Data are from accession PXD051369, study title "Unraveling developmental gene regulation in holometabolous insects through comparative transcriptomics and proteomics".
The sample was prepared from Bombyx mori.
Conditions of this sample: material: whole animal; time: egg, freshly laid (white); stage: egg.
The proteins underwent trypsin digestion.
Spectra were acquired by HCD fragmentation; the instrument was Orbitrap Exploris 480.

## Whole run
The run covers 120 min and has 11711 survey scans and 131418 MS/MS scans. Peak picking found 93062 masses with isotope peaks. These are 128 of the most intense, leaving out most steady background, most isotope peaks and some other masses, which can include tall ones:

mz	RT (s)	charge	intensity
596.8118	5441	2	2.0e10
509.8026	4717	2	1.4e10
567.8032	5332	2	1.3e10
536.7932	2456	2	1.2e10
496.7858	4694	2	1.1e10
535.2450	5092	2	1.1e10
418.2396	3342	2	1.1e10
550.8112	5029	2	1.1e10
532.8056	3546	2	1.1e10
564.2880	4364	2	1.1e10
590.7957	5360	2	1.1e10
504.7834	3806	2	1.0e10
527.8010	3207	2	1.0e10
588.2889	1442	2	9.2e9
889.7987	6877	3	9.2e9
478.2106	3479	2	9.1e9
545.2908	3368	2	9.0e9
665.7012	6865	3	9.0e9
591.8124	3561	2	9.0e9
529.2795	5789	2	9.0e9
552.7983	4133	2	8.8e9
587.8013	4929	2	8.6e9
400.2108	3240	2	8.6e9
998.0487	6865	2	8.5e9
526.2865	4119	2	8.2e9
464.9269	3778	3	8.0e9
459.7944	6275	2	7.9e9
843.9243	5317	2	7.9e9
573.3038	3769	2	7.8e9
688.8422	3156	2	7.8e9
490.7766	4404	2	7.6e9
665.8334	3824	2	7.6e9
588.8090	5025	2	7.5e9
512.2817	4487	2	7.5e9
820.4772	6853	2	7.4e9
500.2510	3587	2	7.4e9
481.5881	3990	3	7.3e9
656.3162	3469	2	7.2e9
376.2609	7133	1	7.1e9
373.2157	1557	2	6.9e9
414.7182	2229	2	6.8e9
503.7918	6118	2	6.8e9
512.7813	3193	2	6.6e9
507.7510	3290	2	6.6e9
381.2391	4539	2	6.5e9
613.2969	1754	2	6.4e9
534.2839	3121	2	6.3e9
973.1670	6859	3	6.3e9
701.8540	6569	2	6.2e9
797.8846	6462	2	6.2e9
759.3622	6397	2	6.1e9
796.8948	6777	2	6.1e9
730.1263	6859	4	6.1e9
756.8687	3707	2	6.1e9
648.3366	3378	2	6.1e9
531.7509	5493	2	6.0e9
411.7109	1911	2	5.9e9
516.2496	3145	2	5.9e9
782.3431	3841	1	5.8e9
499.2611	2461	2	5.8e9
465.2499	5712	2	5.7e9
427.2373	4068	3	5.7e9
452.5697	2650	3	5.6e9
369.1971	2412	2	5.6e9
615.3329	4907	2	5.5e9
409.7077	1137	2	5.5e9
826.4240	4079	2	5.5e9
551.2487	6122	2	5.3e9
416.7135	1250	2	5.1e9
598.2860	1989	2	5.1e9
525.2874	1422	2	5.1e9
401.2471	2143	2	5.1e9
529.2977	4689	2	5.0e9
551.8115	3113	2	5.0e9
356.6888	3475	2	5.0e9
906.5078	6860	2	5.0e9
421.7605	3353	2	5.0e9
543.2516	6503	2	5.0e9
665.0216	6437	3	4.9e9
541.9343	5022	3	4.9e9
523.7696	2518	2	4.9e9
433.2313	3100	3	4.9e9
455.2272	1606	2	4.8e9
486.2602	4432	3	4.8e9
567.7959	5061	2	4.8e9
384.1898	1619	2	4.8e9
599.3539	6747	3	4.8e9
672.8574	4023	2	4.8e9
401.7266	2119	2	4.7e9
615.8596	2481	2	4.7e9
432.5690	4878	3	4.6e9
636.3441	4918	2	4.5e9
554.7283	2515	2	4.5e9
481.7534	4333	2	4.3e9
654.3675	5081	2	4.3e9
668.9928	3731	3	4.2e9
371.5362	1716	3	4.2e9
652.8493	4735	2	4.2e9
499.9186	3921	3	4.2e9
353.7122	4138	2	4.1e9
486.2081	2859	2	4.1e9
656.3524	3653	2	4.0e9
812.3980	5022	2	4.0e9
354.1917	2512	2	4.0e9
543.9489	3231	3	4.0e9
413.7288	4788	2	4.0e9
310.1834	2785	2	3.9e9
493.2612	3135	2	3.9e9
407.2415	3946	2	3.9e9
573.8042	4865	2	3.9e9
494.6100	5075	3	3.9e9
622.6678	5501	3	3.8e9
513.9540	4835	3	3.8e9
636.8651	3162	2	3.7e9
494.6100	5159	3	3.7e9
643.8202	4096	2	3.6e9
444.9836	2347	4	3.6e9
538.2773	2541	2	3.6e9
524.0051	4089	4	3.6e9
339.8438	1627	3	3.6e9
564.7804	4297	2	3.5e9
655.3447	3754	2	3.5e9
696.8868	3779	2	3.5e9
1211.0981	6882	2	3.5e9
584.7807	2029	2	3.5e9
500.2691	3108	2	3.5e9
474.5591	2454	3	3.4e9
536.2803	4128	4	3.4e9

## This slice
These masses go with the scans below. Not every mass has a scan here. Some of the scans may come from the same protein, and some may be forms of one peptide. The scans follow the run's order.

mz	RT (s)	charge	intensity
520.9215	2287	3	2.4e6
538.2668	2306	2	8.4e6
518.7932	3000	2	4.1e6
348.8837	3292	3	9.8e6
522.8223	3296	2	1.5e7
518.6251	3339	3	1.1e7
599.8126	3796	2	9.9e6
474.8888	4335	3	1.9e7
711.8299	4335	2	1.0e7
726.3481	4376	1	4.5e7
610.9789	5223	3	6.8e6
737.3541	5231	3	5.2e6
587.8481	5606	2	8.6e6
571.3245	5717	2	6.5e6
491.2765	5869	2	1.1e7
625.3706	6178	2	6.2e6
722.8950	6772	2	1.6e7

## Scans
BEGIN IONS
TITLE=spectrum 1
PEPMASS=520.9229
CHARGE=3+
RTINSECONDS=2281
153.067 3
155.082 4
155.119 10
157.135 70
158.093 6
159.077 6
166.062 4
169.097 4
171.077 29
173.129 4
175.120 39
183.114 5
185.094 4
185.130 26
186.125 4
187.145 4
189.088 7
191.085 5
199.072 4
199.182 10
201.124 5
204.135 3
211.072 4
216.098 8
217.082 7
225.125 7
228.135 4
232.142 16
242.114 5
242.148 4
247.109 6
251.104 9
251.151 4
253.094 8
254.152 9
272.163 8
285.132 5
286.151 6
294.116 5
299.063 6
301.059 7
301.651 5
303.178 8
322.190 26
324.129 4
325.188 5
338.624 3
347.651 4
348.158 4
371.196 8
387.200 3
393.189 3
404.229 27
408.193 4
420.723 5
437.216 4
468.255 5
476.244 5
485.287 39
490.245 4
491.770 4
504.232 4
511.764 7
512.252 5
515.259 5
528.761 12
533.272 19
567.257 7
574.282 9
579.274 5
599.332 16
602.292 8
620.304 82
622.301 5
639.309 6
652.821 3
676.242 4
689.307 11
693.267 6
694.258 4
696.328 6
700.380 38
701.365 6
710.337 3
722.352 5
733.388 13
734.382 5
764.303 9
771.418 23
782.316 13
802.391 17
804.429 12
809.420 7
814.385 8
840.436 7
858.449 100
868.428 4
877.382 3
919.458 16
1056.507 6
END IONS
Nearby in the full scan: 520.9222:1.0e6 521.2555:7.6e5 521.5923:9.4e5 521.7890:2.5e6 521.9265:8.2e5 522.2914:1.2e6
Suggested sequence: unidentified

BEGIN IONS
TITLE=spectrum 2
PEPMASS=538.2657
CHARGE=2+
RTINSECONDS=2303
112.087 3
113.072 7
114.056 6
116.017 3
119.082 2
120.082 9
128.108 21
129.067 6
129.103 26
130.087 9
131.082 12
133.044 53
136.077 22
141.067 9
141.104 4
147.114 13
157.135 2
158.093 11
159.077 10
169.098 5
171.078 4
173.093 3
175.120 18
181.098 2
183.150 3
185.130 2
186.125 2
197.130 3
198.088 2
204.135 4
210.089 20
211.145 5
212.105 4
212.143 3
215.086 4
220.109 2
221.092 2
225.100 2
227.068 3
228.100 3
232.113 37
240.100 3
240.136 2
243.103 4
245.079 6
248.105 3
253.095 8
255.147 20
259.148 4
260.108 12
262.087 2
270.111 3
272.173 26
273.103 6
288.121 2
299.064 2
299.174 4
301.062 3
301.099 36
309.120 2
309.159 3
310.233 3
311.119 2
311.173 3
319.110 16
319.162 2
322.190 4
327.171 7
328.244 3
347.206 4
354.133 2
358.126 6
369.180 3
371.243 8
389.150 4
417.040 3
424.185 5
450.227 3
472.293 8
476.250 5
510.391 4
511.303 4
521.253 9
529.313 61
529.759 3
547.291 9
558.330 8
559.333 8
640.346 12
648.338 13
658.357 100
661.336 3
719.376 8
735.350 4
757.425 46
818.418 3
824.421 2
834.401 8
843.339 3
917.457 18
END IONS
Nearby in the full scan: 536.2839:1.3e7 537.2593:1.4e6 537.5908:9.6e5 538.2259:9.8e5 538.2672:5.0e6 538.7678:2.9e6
Suggested sequence: GTC[+57.0215]VEGTVPR
Probability correct: 99%
Protein: Ubiquitin carboxyl-terminal hydrolase 7 (A0A8R2C6P0)
Annotated peaks: {"658.357": "y6", "529.313": "y5", "133.044": "imm C(cam)", "757.425": "y7", "232.113": "C[+57.0215]V-CO internal", "301.099": "b3-H2O", "272.173": "y2", "255.147": "y2-NH3", "917.457": "y8", "175.120": "y1", "319.110": "b3", "260.108": "C[+57.0215]V internal", "640.346": "y6-H2O", "131.082": "a2", "158.093": "y1-NH3", "159.077": "b2", "141.067": "b2-H2O", "371.243": "y3", "472.293": "y4", "389.150": "C[+57.0215]VE internal", "511.303": "y5-H2O", "529.759": "precursor-NH3^2+", "112.087": "imm R-NH3", "197.130": "VP internal", "450.227": "y8-H2O^2+", "270.111": "EGT-H2O internal", "262.087": "TC[+57.0215] internal", "288.121": "EGT internal"}

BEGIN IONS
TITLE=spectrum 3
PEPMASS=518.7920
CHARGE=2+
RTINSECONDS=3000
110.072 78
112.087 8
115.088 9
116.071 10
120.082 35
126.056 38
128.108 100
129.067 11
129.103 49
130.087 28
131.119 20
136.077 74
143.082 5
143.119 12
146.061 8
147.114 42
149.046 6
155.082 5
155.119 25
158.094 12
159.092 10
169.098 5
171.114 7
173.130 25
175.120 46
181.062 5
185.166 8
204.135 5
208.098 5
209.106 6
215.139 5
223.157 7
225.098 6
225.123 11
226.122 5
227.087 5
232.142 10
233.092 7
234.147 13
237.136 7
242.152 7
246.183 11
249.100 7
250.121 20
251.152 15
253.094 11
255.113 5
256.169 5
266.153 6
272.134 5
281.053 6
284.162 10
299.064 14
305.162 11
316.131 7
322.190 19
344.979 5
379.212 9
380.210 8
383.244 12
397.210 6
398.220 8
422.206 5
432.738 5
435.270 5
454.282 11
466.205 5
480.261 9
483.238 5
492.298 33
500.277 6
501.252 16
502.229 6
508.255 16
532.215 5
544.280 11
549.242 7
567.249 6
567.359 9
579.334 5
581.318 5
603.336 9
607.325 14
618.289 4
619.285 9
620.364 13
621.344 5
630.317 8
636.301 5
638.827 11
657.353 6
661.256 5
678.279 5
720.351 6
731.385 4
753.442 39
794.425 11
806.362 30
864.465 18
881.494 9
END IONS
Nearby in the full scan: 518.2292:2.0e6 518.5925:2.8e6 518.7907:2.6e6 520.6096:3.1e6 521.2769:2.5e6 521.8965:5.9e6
Suggested sequence: IQHLFYSK selected as M+1
Probability correct: 99%
Protein: Ubiquitin carboxyl-terminal hydrolase 7 (A0A8R2C6P0)
Annotated peaks: {"110.072": "imm H", "136.077": "imm Y", "129.103": "y1-H2O", "147.114": "y1", "120.082": "imm F", "492.298": "b4", "130.087": "y1-NH3", "234.147": "y2", "794.425": "y6", "225.123": "b2-NH3", "544.280": "y4", "379.212": "b3", "398.220": "HLF internal", "242.152": "b2", "397.210": "y3"}

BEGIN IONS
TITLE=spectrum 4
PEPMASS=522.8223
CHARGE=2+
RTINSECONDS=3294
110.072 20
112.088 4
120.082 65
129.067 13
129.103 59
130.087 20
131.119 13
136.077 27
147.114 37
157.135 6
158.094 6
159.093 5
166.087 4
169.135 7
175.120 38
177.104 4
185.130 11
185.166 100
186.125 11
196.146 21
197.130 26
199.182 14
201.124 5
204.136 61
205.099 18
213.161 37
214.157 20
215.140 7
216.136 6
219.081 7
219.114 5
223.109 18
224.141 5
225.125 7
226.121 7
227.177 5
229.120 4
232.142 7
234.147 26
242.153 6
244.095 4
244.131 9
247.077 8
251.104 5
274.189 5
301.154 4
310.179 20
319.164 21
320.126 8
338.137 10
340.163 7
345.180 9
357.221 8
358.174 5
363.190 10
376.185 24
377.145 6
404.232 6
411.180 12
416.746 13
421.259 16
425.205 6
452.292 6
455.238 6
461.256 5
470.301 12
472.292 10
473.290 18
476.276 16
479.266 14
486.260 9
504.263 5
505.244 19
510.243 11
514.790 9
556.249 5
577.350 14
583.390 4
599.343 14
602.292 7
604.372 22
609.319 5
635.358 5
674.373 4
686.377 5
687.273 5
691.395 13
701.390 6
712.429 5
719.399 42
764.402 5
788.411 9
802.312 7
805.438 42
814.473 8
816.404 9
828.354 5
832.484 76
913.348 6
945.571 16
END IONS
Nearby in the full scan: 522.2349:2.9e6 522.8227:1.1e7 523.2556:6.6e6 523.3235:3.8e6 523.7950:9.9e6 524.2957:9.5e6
Suggested sequence: VLLDKLESK
Probability correct: 99%
Protein: Ubiquitin carboxyl-terminal hydrolase 7 (A0A8R2C6P0)
Annotated peaks: {"185.166": "a2", "832.484": "y7", "129.103": "y1-H2O", "719.399": "y6", "147.114": "y1", "213.161": "b2", "234.147": "y2", "604.372": "y5", "130.087": "y1-NH3", "473.290": "y8^2+", "476.276": "y4", "945.571": "y8", "416.746": "y7^2+", "470.301": "LLDK internal", "363.190": "y3", "486.260": "DKLE internal", "345.180": "y3-H2O", "814.473": "y7-H2O", "701.390": "y6-H2O", "216.136": "y2-H2O"}
Apparently also in the isolation window: QINNGVFVR/2 at m/z 523.79, with y1 175.120, b2 242.153, y2 274.189, y3 421.259, y5 577.350, y6 691.395, y7 805.438

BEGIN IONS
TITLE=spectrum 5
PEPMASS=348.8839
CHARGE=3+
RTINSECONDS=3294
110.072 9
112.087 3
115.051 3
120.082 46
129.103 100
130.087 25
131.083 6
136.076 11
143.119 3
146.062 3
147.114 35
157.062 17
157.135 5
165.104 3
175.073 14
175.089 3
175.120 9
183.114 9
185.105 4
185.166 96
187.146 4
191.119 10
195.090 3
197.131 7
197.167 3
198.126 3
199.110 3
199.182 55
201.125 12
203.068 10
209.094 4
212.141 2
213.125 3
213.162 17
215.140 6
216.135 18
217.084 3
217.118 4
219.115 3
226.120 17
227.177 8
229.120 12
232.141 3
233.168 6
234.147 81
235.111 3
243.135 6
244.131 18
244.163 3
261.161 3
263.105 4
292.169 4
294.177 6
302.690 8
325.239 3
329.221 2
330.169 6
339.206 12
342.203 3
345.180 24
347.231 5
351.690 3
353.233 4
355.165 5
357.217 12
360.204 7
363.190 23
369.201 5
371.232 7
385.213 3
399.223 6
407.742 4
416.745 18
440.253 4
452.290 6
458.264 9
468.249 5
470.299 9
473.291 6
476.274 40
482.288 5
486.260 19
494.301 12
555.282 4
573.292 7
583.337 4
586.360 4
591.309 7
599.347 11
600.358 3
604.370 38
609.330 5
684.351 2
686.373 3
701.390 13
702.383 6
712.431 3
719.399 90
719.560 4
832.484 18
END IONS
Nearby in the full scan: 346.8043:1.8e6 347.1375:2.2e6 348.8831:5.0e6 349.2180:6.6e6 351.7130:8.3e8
The same neutral mass as scan 4, in a different charge state and at about the same time. Shared peaks include scan 4's y2, y3, y4, y5, y6, y7, y7^2+ and y8^2+.
Suggested sequence: VLLDKLESK
Probability correct: 99%
Protein: Ubiquitin carboxyl-terminal hydrolase 7 (A0A8R2C6P0)
Annotated peaks: {"129.103": "y1-H2O", "185.166": "a2", "719.399": "y6", "234.147": "y2", "199.182": "LL-CO internal", "476.274": "y4", "604.370": "y5", "147.114": "y1", "130.087": "y1-NH3", "345.180": "y3-H2O", "363.190": "y3", "486.260": "DKLE internal", "244.131": "DK internal", "832.484": "y7", "216.135": "y2-H2O", "416.745": "y7^2+", "213.162": "b2", "701.390": "y6-H2O", "201.125": "LD-CO internal", "229.120": "LD internal", "357.217": "LDK internal", "458.264": "y4-H2O", "470.299": "LLDK internal", "227.177": "LL internal", "302.690": "y5^2+", "360.204": "y6^2+", "371.232": "KLE internal", "294.177": "y5-NH3^2+", "330.169": "LES internal", "473.291": "y8^2+", "215.140": "LE-CO internal", "243.135": "LE internal", "586.360": "y5-H2O", "217.118": "y2-NH3", "407.742": "y7-H2O^2+", "342.203": "LLD internal", "217.084": "ES internal", "351.690": "y6-NH3^2+"}

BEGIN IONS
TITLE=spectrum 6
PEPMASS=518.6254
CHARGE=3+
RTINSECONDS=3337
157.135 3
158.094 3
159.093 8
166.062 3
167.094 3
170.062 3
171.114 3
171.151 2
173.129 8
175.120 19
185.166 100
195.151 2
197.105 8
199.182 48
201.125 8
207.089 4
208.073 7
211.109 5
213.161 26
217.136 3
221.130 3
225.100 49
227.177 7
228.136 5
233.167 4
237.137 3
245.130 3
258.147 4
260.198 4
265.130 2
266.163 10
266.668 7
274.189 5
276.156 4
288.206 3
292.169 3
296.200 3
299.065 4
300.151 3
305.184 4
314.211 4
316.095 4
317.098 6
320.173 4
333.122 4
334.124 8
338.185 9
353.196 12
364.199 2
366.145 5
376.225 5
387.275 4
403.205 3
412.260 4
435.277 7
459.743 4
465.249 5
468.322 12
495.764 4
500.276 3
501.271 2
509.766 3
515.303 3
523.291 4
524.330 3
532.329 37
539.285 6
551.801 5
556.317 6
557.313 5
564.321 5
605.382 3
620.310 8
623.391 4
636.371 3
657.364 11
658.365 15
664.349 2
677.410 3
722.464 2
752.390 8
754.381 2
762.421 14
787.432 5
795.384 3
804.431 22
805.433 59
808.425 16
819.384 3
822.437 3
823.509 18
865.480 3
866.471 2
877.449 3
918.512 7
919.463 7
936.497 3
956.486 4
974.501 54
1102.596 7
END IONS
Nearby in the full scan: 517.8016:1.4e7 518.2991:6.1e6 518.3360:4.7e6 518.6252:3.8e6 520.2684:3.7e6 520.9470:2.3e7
Suggested sequence: LISHKPDTEPFLR selected as M+1
Probability correct: 99%
Protein: Ubiquitin carboxyl-terminal hydrolase 7 (A0A8R2C6P0)
Annotated peaks: {"974.501": "y8", "199.182": "a2", "532.329": "y4", "175.120": "y1", "762.421": "y6", "353.196": "SHK internal", "338.185": "ISH internal", "266.668": "y4^2+", "227.177": "b2", "435.277": "y3", "1102.596": "y9", "551.801": "y9^2+", "320.173": "ISH-H2O internal", "314.211": "b3", "956.486": "y8-H2O", "877.449": "y7", "515.303": "y4-NH3", "288.206": "y2", "217.136": "b4-H2O^2+", "158.094": "y1-NH3", "296.200": "b3-H2O"}

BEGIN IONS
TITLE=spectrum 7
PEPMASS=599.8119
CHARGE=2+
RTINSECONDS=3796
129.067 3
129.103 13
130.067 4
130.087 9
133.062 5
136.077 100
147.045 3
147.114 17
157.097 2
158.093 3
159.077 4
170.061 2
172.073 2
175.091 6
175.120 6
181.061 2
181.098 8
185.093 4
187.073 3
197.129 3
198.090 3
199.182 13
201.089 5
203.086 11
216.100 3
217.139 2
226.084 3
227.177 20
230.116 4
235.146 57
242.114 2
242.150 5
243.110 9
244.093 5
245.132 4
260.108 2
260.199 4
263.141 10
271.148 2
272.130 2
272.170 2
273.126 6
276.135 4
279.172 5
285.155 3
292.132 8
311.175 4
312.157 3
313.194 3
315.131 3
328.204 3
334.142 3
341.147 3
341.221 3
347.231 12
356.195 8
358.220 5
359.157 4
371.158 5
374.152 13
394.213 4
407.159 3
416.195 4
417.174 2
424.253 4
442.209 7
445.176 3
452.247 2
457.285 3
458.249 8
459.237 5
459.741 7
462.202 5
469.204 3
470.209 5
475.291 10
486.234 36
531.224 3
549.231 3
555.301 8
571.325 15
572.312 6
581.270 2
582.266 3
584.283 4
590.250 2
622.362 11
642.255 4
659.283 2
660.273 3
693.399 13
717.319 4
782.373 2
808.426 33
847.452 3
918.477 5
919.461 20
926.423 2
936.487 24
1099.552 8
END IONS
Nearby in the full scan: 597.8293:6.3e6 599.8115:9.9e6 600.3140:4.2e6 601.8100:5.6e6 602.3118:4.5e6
Suggested sequence: VYQDAFQSIK
Probability correct: 99%
Protein: Alpha-1,3/1,6-mannosyltransferase ALG2 (101737122, A0A8R1WKV1)
Annotated peaks: {"136.077": "imm Y", "235.146": "a2", "808.426": "y7", "936.487": "y8", "919.461": "y8-NH3", "147.114": "y1", "129.103": "y1-H2O", "693.399": "y6", "347.231": "y3", "622.362": "y5", "263.141": "b2", "475.291": "y4", "130.087": "y1-NH3", "1099.552": "y9", "292.132": "YQ internal", "459.741": "y8-H2O^2+", "918.477": "y8-H2O", "462.202": "QDAF internal", "244.093": "QD internal", "159.077": "DA-CO internal", "260.199": "y2", "276.135": "FQ internal", "245.132": "b2-H2O", "315.131": "QDA internal", "407.159": "YQD internal", "216.100": "QS internal", "198.090": "QS-H2O internal", "457.285": "y4-H2O", "334.142": "DAF internal", "187.073": "DA internal"}

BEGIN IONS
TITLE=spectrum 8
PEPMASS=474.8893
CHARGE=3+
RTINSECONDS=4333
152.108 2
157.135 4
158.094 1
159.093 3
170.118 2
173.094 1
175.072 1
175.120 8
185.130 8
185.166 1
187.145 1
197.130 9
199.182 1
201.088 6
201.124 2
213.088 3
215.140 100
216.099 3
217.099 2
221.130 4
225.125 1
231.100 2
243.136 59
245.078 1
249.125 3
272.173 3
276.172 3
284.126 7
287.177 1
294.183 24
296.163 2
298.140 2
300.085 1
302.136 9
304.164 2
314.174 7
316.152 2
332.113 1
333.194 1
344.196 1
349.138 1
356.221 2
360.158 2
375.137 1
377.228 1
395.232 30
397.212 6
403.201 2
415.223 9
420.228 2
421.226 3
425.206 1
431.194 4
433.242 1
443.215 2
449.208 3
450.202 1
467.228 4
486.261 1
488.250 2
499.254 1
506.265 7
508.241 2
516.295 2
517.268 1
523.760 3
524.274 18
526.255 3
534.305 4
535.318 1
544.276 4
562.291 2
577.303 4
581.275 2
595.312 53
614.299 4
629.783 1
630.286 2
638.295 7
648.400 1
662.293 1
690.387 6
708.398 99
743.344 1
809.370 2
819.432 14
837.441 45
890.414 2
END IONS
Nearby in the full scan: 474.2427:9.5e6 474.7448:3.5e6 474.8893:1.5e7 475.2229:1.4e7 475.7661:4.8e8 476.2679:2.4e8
Suggested sequence: FNDRFEFYER
Probability correct: 90%
Protein: Ubiquitin carboxyl-terminal hydrolase 7 (A0A8R2C6P0)
Annotated peaks: {"175.120": "y1", "638.295": "y9^2+", "614.299": "y4", "467.228": "y3", "523.760": "y7^2+", "581.275": "y8^2+", "890.414": "y6", "809.370": "b6", "304.164": "y2", "630.286": "y9-NH3^2+ 13C", "629.783": "y9-NH3^2+", "158.094": "y1-NH3", "743.344": "y5", "450.202": "y3-NH3"}

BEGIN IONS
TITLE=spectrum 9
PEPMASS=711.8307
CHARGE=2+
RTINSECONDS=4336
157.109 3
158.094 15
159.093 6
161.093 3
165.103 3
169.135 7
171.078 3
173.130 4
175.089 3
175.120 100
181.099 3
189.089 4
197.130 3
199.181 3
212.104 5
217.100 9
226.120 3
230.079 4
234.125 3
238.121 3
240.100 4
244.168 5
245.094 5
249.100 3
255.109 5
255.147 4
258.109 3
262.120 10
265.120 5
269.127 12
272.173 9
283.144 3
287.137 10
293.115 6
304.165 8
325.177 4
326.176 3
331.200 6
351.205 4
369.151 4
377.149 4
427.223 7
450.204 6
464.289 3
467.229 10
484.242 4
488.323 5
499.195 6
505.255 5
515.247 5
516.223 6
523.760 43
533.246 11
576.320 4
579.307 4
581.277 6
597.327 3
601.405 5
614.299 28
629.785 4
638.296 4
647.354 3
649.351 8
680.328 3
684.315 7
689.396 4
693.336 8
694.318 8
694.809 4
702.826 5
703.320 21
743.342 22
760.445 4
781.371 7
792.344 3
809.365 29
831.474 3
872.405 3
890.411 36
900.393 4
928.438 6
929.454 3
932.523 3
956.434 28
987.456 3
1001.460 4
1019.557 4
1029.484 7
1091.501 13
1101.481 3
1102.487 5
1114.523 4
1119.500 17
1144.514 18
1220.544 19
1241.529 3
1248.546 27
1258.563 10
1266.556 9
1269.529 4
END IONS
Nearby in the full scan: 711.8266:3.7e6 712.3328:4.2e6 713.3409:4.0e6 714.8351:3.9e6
Same neutral mass as scan 8, at another charge and at about the same time. Shared peaks include scan 8's y2, y3, y4, y5, y6, y7^2+, y8^2+ and y9^2+.
Suggested sequence: FNDRFEFYER
Probability correct: 99%
Protein: Ubiquitin carboxyl-terminal hydrolase 7 (A0A8R2C6P0)
Annotated peaks: {"175.120": "y1", "523.760": "y7^2+", "890.411": "y6", "809.365": "b6", "956.434": "b7", "614.299": "y4", "1248.546": "b9", "743.342": "y5", "703.320": "precursor-NH3^2+", "1220.544": "a9", "1144.514": "y8-NH3", "1119.500": "b8", "158.094": "y1-NH3", "1091.501": "a8", "533.246": "b4", "1258.563": "y9-NH3", "287.137": "y2-NH3", "467.229": "y3", "262.120": "b2", "304.165": "y2", "781.371": "a6", "1029.484": "y7-NH3", "450.204": "y3-NH3", "928.438": "a7", "581.277": "y8^2+", "293.115": "YE internal", "516.223": "b4-NH3", "515.247": "y7-NH3^2+", "702.826": "precursor-H2O^2+", "265.120": "YE-CO internal", "245.094": "b2-NH3", "505.255": "a4", "377.149": "b3", "629.785": "y9-NH3^2+", "638.296": "y9^2+", "230.079": "ND internal", "234.125": "a2", "872.405": "y6-H2O", "1101.481": "b8-H2O", "792.344": "b6-NH3", "157.109": "y1-H2O"}

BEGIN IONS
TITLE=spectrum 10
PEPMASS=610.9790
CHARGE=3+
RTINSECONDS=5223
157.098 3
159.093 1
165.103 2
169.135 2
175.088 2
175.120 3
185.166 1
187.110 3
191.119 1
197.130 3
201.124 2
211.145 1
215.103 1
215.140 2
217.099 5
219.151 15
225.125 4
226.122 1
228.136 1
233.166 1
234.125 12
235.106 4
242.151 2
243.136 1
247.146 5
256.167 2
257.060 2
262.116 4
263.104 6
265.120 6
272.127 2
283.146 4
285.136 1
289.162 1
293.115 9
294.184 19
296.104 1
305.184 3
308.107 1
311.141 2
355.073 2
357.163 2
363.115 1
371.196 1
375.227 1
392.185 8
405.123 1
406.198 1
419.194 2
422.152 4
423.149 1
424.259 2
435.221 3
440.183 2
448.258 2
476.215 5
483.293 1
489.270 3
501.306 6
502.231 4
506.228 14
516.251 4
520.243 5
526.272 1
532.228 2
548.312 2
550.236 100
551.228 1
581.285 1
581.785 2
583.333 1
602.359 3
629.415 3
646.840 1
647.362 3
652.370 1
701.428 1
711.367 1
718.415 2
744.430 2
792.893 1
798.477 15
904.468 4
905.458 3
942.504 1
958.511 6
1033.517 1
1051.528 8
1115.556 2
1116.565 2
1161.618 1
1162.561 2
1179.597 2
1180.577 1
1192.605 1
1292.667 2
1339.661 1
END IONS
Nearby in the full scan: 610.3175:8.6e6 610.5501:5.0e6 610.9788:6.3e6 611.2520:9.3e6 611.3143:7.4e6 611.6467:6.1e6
Suggested sequence: VFYELQFC[+57.0215]DKPVGTK
Probability correct: 99%
Protein: Ubiquitin carboxyl-terminal hydrolase 7 (A0A8R2C6P0)
Annotated peaks: {"219.151": "a2", "1051.528": "y9", "501.306": "y5", "247.146": "b2", "904.468": "y8", "305.184": "y3", "242.151": "y5-H2O^2+", "581.785": "y10-NH3^2+", "1179.597": "y10", "744.430": "y7", "1162.561": "y10-NH3", "1292.667": "y11", "526.272": "y9^2+", "792.893": "y13^2+", "581.285": "y10-H2O^2+", "646.840": "y11^2+", "483.293": "y5-H2O", "1033.517": "y9-H2O", "711.367": "y12^2+"}
Apparently also in the isolation window: NFC[+57.0215]PVLNLDK/2 at m/z 610.31, with y3 375.227, b3 422.152, y4 489.270, y5 602.359, y6 701.428, y7 798.477, y8 958.511

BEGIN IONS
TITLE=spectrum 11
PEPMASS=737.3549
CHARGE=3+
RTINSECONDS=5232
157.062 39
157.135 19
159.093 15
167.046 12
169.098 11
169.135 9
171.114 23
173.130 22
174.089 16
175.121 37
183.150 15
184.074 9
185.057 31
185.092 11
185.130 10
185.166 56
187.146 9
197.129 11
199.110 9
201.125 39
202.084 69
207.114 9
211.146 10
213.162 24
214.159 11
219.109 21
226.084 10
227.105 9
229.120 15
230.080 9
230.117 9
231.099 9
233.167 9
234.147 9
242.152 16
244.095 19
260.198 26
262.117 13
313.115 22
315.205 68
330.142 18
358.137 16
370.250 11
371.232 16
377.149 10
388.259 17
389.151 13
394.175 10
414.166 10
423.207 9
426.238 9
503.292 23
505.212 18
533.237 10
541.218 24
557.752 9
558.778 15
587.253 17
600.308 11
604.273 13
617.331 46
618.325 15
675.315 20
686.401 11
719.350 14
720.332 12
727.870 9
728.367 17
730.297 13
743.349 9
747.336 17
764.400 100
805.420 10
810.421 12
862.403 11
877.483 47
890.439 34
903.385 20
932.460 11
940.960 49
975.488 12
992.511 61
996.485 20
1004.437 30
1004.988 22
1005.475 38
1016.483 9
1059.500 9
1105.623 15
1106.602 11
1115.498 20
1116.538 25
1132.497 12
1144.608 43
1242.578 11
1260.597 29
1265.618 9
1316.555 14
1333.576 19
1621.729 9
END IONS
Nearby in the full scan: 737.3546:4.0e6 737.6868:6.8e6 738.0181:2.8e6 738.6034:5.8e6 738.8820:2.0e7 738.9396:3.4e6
Suggested sequence: SNQTC[+57.0215]RPTC[+57.0215]LDIFNDQLK
Probability correct: 99%
Protein: Ubiquitin carboxyl-terminal hydrolase 7 (A0A8R2C6P0)
Annotated peaks: {"764.400": "y6", "202.084": "b2", "992.511": "y8", "940.960": "y15^2+", "877.483": "y7", "617.331": "y5", "890.439": "y14^2+", "185.057": "b2-NH3", "260.198": "y2", "503.292": "y4", "1004.988": "y16^2+", "313.115": "b3-NH3", "903.385": "b15-NH3^2+", "996.485": "y16-NH3^2+", "1333.576": "b11", "330.142": "b3", "388.259": "y3", "587.253": "PTC[+57.0215]LD internal", "358.137": "NDQ internal", "174.089": "a2", "371.232": "y3-NH3", "1316.555": "b11-NH3", "730.297": "b6-NH3", "389.151": "C[+57.0215]LD internal", "810.421": "y13^2+", "975.488": "y8-NH3", "370.250": "y3-H2O", "600.308": "y5-NH3", "377.149": "FND internal", "414.166": "b4-NH3", "1265.618": "y10", "184.074": "b2-H2O"}

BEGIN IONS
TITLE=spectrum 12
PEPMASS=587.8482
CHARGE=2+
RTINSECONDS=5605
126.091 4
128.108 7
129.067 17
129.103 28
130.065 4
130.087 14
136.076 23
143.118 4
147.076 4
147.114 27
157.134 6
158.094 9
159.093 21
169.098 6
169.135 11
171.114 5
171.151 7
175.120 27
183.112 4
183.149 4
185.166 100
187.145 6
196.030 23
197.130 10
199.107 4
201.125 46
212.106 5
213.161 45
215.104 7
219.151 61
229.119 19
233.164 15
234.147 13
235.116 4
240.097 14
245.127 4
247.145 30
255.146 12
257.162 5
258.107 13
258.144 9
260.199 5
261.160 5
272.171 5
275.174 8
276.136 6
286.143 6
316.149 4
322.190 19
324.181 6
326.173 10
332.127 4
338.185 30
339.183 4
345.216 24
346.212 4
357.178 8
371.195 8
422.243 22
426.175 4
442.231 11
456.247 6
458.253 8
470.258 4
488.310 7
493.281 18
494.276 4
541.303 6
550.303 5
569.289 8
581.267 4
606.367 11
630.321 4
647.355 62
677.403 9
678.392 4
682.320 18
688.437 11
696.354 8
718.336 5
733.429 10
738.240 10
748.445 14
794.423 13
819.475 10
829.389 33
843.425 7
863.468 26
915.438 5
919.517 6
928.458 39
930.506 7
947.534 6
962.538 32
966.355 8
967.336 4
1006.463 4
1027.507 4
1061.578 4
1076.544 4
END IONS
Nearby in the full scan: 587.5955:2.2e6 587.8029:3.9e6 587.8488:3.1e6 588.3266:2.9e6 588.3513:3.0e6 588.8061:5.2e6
Suggested sequence: LVVDAALAFQK
Probability correct: 99%
Protein: Alpha-1,3/1,6-mannosyltransferase ALG2 (101737122, A0A8R1WKV1)
Annotated peaks: {"185.166": "a2", "213.161": "b2", "962.538": "y9", "129.103": "y1-H2O", "147.114": "y1", "863.468": "y8", "422.243": "y3", "493.281": "y4", "130.087": "y1-NH3", "748.445": "y7", "606.367": "y5", "677.403": "y6", "258.144": "y2-NH3", "357.178": "VDAA internal", "371.195": "DAAL internal", "275.174": "y2", "286.143": "VDA internal", "257.162": "y2-H2O"}
Apparently also in the isolation window: FVVFTQDYR/2 at m/z 587.80, with y1 175.120, b2 247.145, y2 338.185, b3 346.212, y5 682.320, y6 829.389, y7 928.458

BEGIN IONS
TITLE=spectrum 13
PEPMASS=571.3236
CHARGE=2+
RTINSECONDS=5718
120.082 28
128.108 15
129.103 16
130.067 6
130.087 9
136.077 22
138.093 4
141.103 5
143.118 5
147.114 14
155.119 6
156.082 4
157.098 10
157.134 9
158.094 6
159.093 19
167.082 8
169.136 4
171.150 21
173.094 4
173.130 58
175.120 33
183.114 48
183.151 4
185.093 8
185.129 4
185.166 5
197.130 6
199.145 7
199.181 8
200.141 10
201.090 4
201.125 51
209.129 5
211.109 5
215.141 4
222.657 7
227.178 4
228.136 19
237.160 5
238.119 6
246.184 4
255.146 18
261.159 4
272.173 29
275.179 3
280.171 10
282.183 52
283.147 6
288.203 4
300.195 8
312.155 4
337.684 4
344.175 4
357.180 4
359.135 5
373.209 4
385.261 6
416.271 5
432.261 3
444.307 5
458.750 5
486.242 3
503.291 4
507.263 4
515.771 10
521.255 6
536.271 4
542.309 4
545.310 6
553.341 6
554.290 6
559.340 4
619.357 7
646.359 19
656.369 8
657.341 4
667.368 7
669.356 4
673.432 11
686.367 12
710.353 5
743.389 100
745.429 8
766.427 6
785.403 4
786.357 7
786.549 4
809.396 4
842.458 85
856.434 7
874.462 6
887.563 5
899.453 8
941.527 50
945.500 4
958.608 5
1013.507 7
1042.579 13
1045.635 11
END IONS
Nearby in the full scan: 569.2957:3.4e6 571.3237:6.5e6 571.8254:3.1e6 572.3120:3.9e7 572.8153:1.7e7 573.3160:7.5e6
Suggested sequence: VTVVGDWIPR
Probability correct: 99%
Protein: Alpha-1,3/1,6-mannosyltransferase ALG2 (101737122, A0A8R1WKV1)
Annotated peaks: {"743.389": "y6", "842.458": "y7", "173.130": "a2", "282.183": "b3-H2O", "201.125": "b2", "941.527": "y8", "183.114": "b2-H2O", "175.120": "y1", "272.173": "y2", "171.150": "VV-CO internal", "159.093": "imm W", "255.146": "y2-NH3", "129.103": "VG-CO internal", "1042.579": "y9", "686.367": "y5", "157.098": "VG internal", "300.195": "b3", "199.145": "VV internal", "158.094": "y1-NH3", "385.261": "y3", "359.135": "GDW internal"}

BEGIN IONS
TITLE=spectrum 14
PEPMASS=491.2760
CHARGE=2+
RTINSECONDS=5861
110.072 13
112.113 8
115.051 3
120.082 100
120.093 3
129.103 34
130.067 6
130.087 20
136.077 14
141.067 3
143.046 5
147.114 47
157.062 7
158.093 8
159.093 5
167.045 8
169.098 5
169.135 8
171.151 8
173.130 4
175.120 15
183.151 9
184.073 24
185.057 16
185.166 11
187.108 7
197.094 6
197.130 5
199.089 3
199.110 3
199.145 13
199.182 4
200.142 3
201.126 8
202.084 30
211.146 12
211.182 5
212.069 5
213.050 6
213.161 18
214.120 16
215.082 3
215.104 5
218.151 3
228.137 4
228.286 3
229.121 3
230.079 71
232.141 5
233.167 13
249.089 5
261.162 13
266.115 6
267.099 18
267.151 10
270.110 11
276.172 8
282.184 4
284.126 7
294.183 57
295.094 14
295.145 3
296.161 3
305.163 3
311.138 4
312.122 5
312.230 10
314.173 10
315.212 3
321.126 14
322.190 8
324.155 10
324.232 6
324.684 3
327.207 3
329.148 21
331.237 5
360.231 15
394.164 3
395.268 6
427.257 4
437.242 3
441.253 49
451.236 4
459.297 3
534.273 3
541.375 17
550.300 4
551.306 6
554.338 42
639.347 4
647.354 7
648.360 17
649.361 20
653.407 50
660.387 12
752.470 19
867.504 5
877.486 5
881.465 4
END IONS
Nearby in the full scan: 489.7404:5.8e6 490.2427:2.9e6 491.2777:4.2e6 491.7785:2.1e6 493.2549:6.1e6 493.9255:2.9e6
Suggested sequence: NDVVLFFK
Probability correct: 99%
Protein: Ubiquitin carboxyl-terminal hydrolase 7 (A0A8R2C6P0)
Annotated peaks: {"120.082": "imm F", "230.079": "b2", "294.183": "y2", "653.407": "y5", "441.253": "y3", "147.114": "y1", "554.338": "y4", "129.103": "y1-H2O", "202.084": "a2", "329.148": "b3", "130.087": "y1-NH3", "752.470": "y6", "213.161": "VL internal", "360.231": "VLF internal", "261.162": "LF internal", "199.145": "VV internal", "233.167": "LF-CO internal", "185.166": "VL-CO internal", "314.173": "DVV internal", "267.151": "FF-CO internal", "312.230": "VVL internal", "171.151": "VV-CO internal", "276.172": "y2-H2O", "187.108": "DV-CO internal", "213.050": "b2-NH3", "212.069": "b2-H2O", "312.122": "b3-NH3", "867.504": "y7", "215.104": "DV internal", "311.138": "b3-H2O", "427.257": "DVVL internal", "327.207": "y5^2+", "459.297": "VVLF internal", "295.145": "FF internal"}

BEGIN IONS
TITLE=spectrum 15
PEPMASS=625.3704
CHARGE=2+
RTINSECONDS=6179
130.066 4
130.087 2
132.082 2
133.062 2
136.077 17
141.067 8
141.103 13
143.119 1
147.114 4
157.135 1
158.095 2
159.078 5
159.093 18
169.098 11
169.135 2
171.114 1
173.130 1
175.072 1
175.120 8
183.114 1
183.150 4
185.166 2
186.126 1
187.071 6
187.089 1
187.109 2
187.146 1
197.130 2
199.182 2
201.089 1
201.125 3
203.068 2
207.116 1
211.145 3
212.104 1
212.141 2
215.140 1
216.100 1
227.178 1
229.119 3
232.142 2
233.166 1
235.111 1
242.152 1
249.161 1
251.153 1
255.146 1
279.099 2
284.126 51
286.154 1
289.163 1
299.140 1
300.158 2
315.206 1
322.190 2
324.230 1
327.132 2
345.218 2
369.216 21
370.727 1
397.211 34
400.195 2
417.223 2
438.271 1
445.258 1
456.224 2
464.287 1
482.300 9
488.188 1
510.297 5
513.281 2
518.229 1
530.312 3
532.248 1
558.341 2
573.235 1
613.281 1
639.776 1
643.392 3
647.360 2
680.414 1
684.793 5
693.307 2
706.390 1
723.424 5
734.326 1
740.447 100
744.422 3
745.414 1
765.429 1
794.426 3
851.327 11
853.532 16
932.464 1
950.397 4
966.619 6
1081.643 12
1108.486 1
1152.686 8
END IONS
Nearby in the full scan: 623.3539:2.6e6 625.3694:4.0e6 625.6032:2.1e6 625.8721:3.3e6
Suggested sequence: PADLLPILNQR
Probability correct: 99%
Protein: Ubiquitin carboxyl-terminal hydrolase 7 (A0A8R2C6P0)
Annotated peaks: {"740.447": "y6", "284.126": "b3", "397.211": "b4", "369.216": "a4", "853.532": "y7", "141.103": "a2", "1081.643": "y9", "169.098": "b2", "482.300": "a5", "175.120": "y1", "1152.686": "y10", "966.619": "y8", "187.071": "AD internal", "159.078": "AD-CO internal", "723.424": "y6-NH3", "510.297": "b5", "183.150": "LP-CO internal", "201.125": "DL-CO internal", "530.312": "y4", "229.119": "DL internal", "643.392": "y5", "211.145": "LP internal", "417.223": "y3", "300.158": "ADL internal", "158.095": "y1-NH3", "400.195": "y3-NH3", "199.182": "LL-CO internal", "513.281": "y4-NH3", "370.727": "y6^2+", "286.154": "y2-NH3", "227.178": "LL internal", "324.230": "LLP internal"}

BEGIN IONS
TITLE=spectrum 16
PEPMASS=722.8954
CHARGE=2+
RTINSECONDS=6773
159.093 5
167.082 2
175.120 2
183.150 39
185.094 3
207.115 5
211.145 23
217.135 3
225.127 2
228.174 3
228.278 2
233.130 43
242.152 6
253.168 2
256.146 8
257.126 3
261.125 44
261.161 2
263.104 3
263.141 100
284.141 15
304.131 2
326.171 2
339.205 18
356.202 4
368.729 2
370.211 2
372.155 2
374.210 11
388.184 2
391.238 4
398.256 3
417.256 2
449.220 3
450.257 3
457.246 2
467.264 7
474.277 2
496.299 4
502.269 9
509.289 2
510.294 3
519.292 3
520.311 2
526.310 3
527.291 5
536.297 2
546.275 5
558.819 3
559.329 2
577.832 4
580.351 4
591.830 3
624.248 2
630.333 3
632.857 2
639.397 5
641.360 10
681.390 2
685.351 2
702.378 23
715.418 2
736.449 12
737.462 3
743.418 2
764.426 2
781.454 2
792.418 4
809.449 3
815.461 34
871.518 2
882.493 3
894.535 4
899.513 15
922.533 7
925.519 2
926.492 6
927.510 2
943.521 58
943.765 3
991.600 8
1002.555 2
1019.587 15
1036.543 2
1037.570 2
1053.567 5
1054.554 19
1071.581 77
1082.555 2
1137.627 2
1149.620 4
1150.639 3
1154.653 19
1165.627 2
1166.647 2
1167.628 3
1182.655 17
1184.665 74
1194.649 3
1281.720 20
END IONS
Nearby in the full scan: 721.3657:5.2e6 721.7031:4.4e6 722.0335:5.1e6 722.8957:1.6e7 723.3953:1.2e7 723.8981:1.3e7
Suggested sequence: YPLQQLRPWPF
Probability correct: 99%
Protein: Ubiquitin carboxyl-terminal hydrolase 7 (A0A8R2C6P0)
Annotated peaks: {"263.141": "y2", "1071.581": "y8", "1184.665": "y9", "943.521": "y7", "261.125": "b2", "233.130": "a2", "183.150": "PL-CO internal", "815.461": "y6", "211.145": "PL internal", "702.378": "y5", "1281.720": "y10", "1054.554": "y8-NH3", "1154.653": "a9", "339.205": "PLQ internal", "1182.655": "b9", "899.513": "b7", "284.141": "PW internal", "736.449": "PLQQLR internal", "374.210": "b3", "641.360": "y10^2+", "502.269": "b4", "256.146": "PW-CO internal", "467.264": "PLQQ internal", "926.492": "y7-NH3", "242.152": "LQ internal", "546.275": "y4", "159.093": "imm W", "356.202": "b3-H2O", "580.351": "PLQQL internal", "257.126": "QQ internal", "526.310": "QQLR internal", "398.256": "QLR internal", "591.830": "b9^2+", "630.333": "b5", "882.493": "b7-NH3", "1167.628": "y9-NH3", "450.257": "b7^2+", "449.220": "y3", "871.518": "a7", "685.351": "y5-NH3", "536.297": "y8^2+", "370.211": "LQQ internal", "1165.627": "b9-NH3", "474.277": "a4", "743.418": "b6", "715.418": "a6"}

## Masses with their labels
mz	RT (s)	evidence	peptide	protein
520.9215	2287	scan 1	unknown	-
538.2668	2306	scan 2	GTC[+57.0215]VEGTVPR	Ubiquitin carboxyl-terminal hydrolase 7 (A0A8R2C6P0)
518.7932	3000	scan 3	IQHLFYSK selected as M+1	Ubiquitin carboxyl-terminal hydrolase 7 (A0A8R2C6P0)
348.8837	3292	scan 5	VLLDKLESK	Ubiquitin carboxyl-terminal hydrolase 7 (A0A8R2C6P0)
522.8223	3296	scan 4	VLLDKLESK	Ubiquitin carboxyl-terminal hydrolase 7 (A0A8R2C6P0)
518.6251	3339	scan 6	LISHKPDTEPFLR selected as M+1	Ubiquitin carboxyl-terminal hydrolase 7 (A0A8R2C6P0)
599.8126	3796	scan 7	VYQDAFQSIK	Alpha-1,3/1,6-mannosyltransferase ALG2 (A0A8R1WKV1)
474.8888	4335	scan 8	FNDRFEFYER	Ubiquitin carboxyl-terminal hydrolase 7 (A0A8R2C6P0)
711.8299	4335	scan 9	FNDRFEFYER	Ubiquitin carboxyl-terminal hydrolase 7 (A0A8R2C6P0)
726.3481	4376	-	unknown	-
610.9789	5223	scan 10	VFYELQFC[+57.0215]DKPVGTK	Ubiquitin carboxyl-terminal hydrolase 7 (A0A8R2C6P0)
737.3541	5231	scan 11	SNQTC[+57.0215]RPTC[+57.0215]LDIFNDQLK	Ubiquitin carboxyl-terminal hydrolase 7 (A0A8R2C6P0)
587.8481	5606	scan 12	LVVDAALAFQK	Alpha-1,3/1,6-mannosyltransferase ALG2 (A0A8R1WKV1)
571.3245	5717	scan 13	VTVVGDWIPR	Alpha-1,3/1,6-mannosyltransferase ALG2 (A0A8R1WKV1)
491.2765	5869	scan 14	NDVVLFFK	Ubiquitin carboxyl-terminal hydrolase 7 (A0A8R2C6P0)
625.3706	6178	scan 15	PADLLPILNQR	Ubiquitin carboxyl-terminal hydrolase 7 (A0A8R2C6P0)
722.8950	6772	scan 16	YPLQQLRPWPF	Ubiquitin carboxyl-terminal hydrolase 7 (A0A8R2C6P0)

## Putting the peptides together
- Scans 2, 3, 4, 5, 6, 8, 9, 10, 11, 14, 15 and 16: 10 peptides of Ubiquitin carboxyl-terminal hydrolase 7 (A0A8R2C6P0). These scans cover residues 155-167, 169-176, 278-292, 317-325, 328-337, 436-445, 631-641, 645-662, 697-704 and 727-737 of its 1121 residues.
- Scans 7, 12 and 13: 3 peptides of Alpha-1,3/1,6-mannosyltransferase ALG2 (101737122, A0A8R1WKV1). These scans cover residues 19-29, 57-66 and 172-181 of its 421 residues.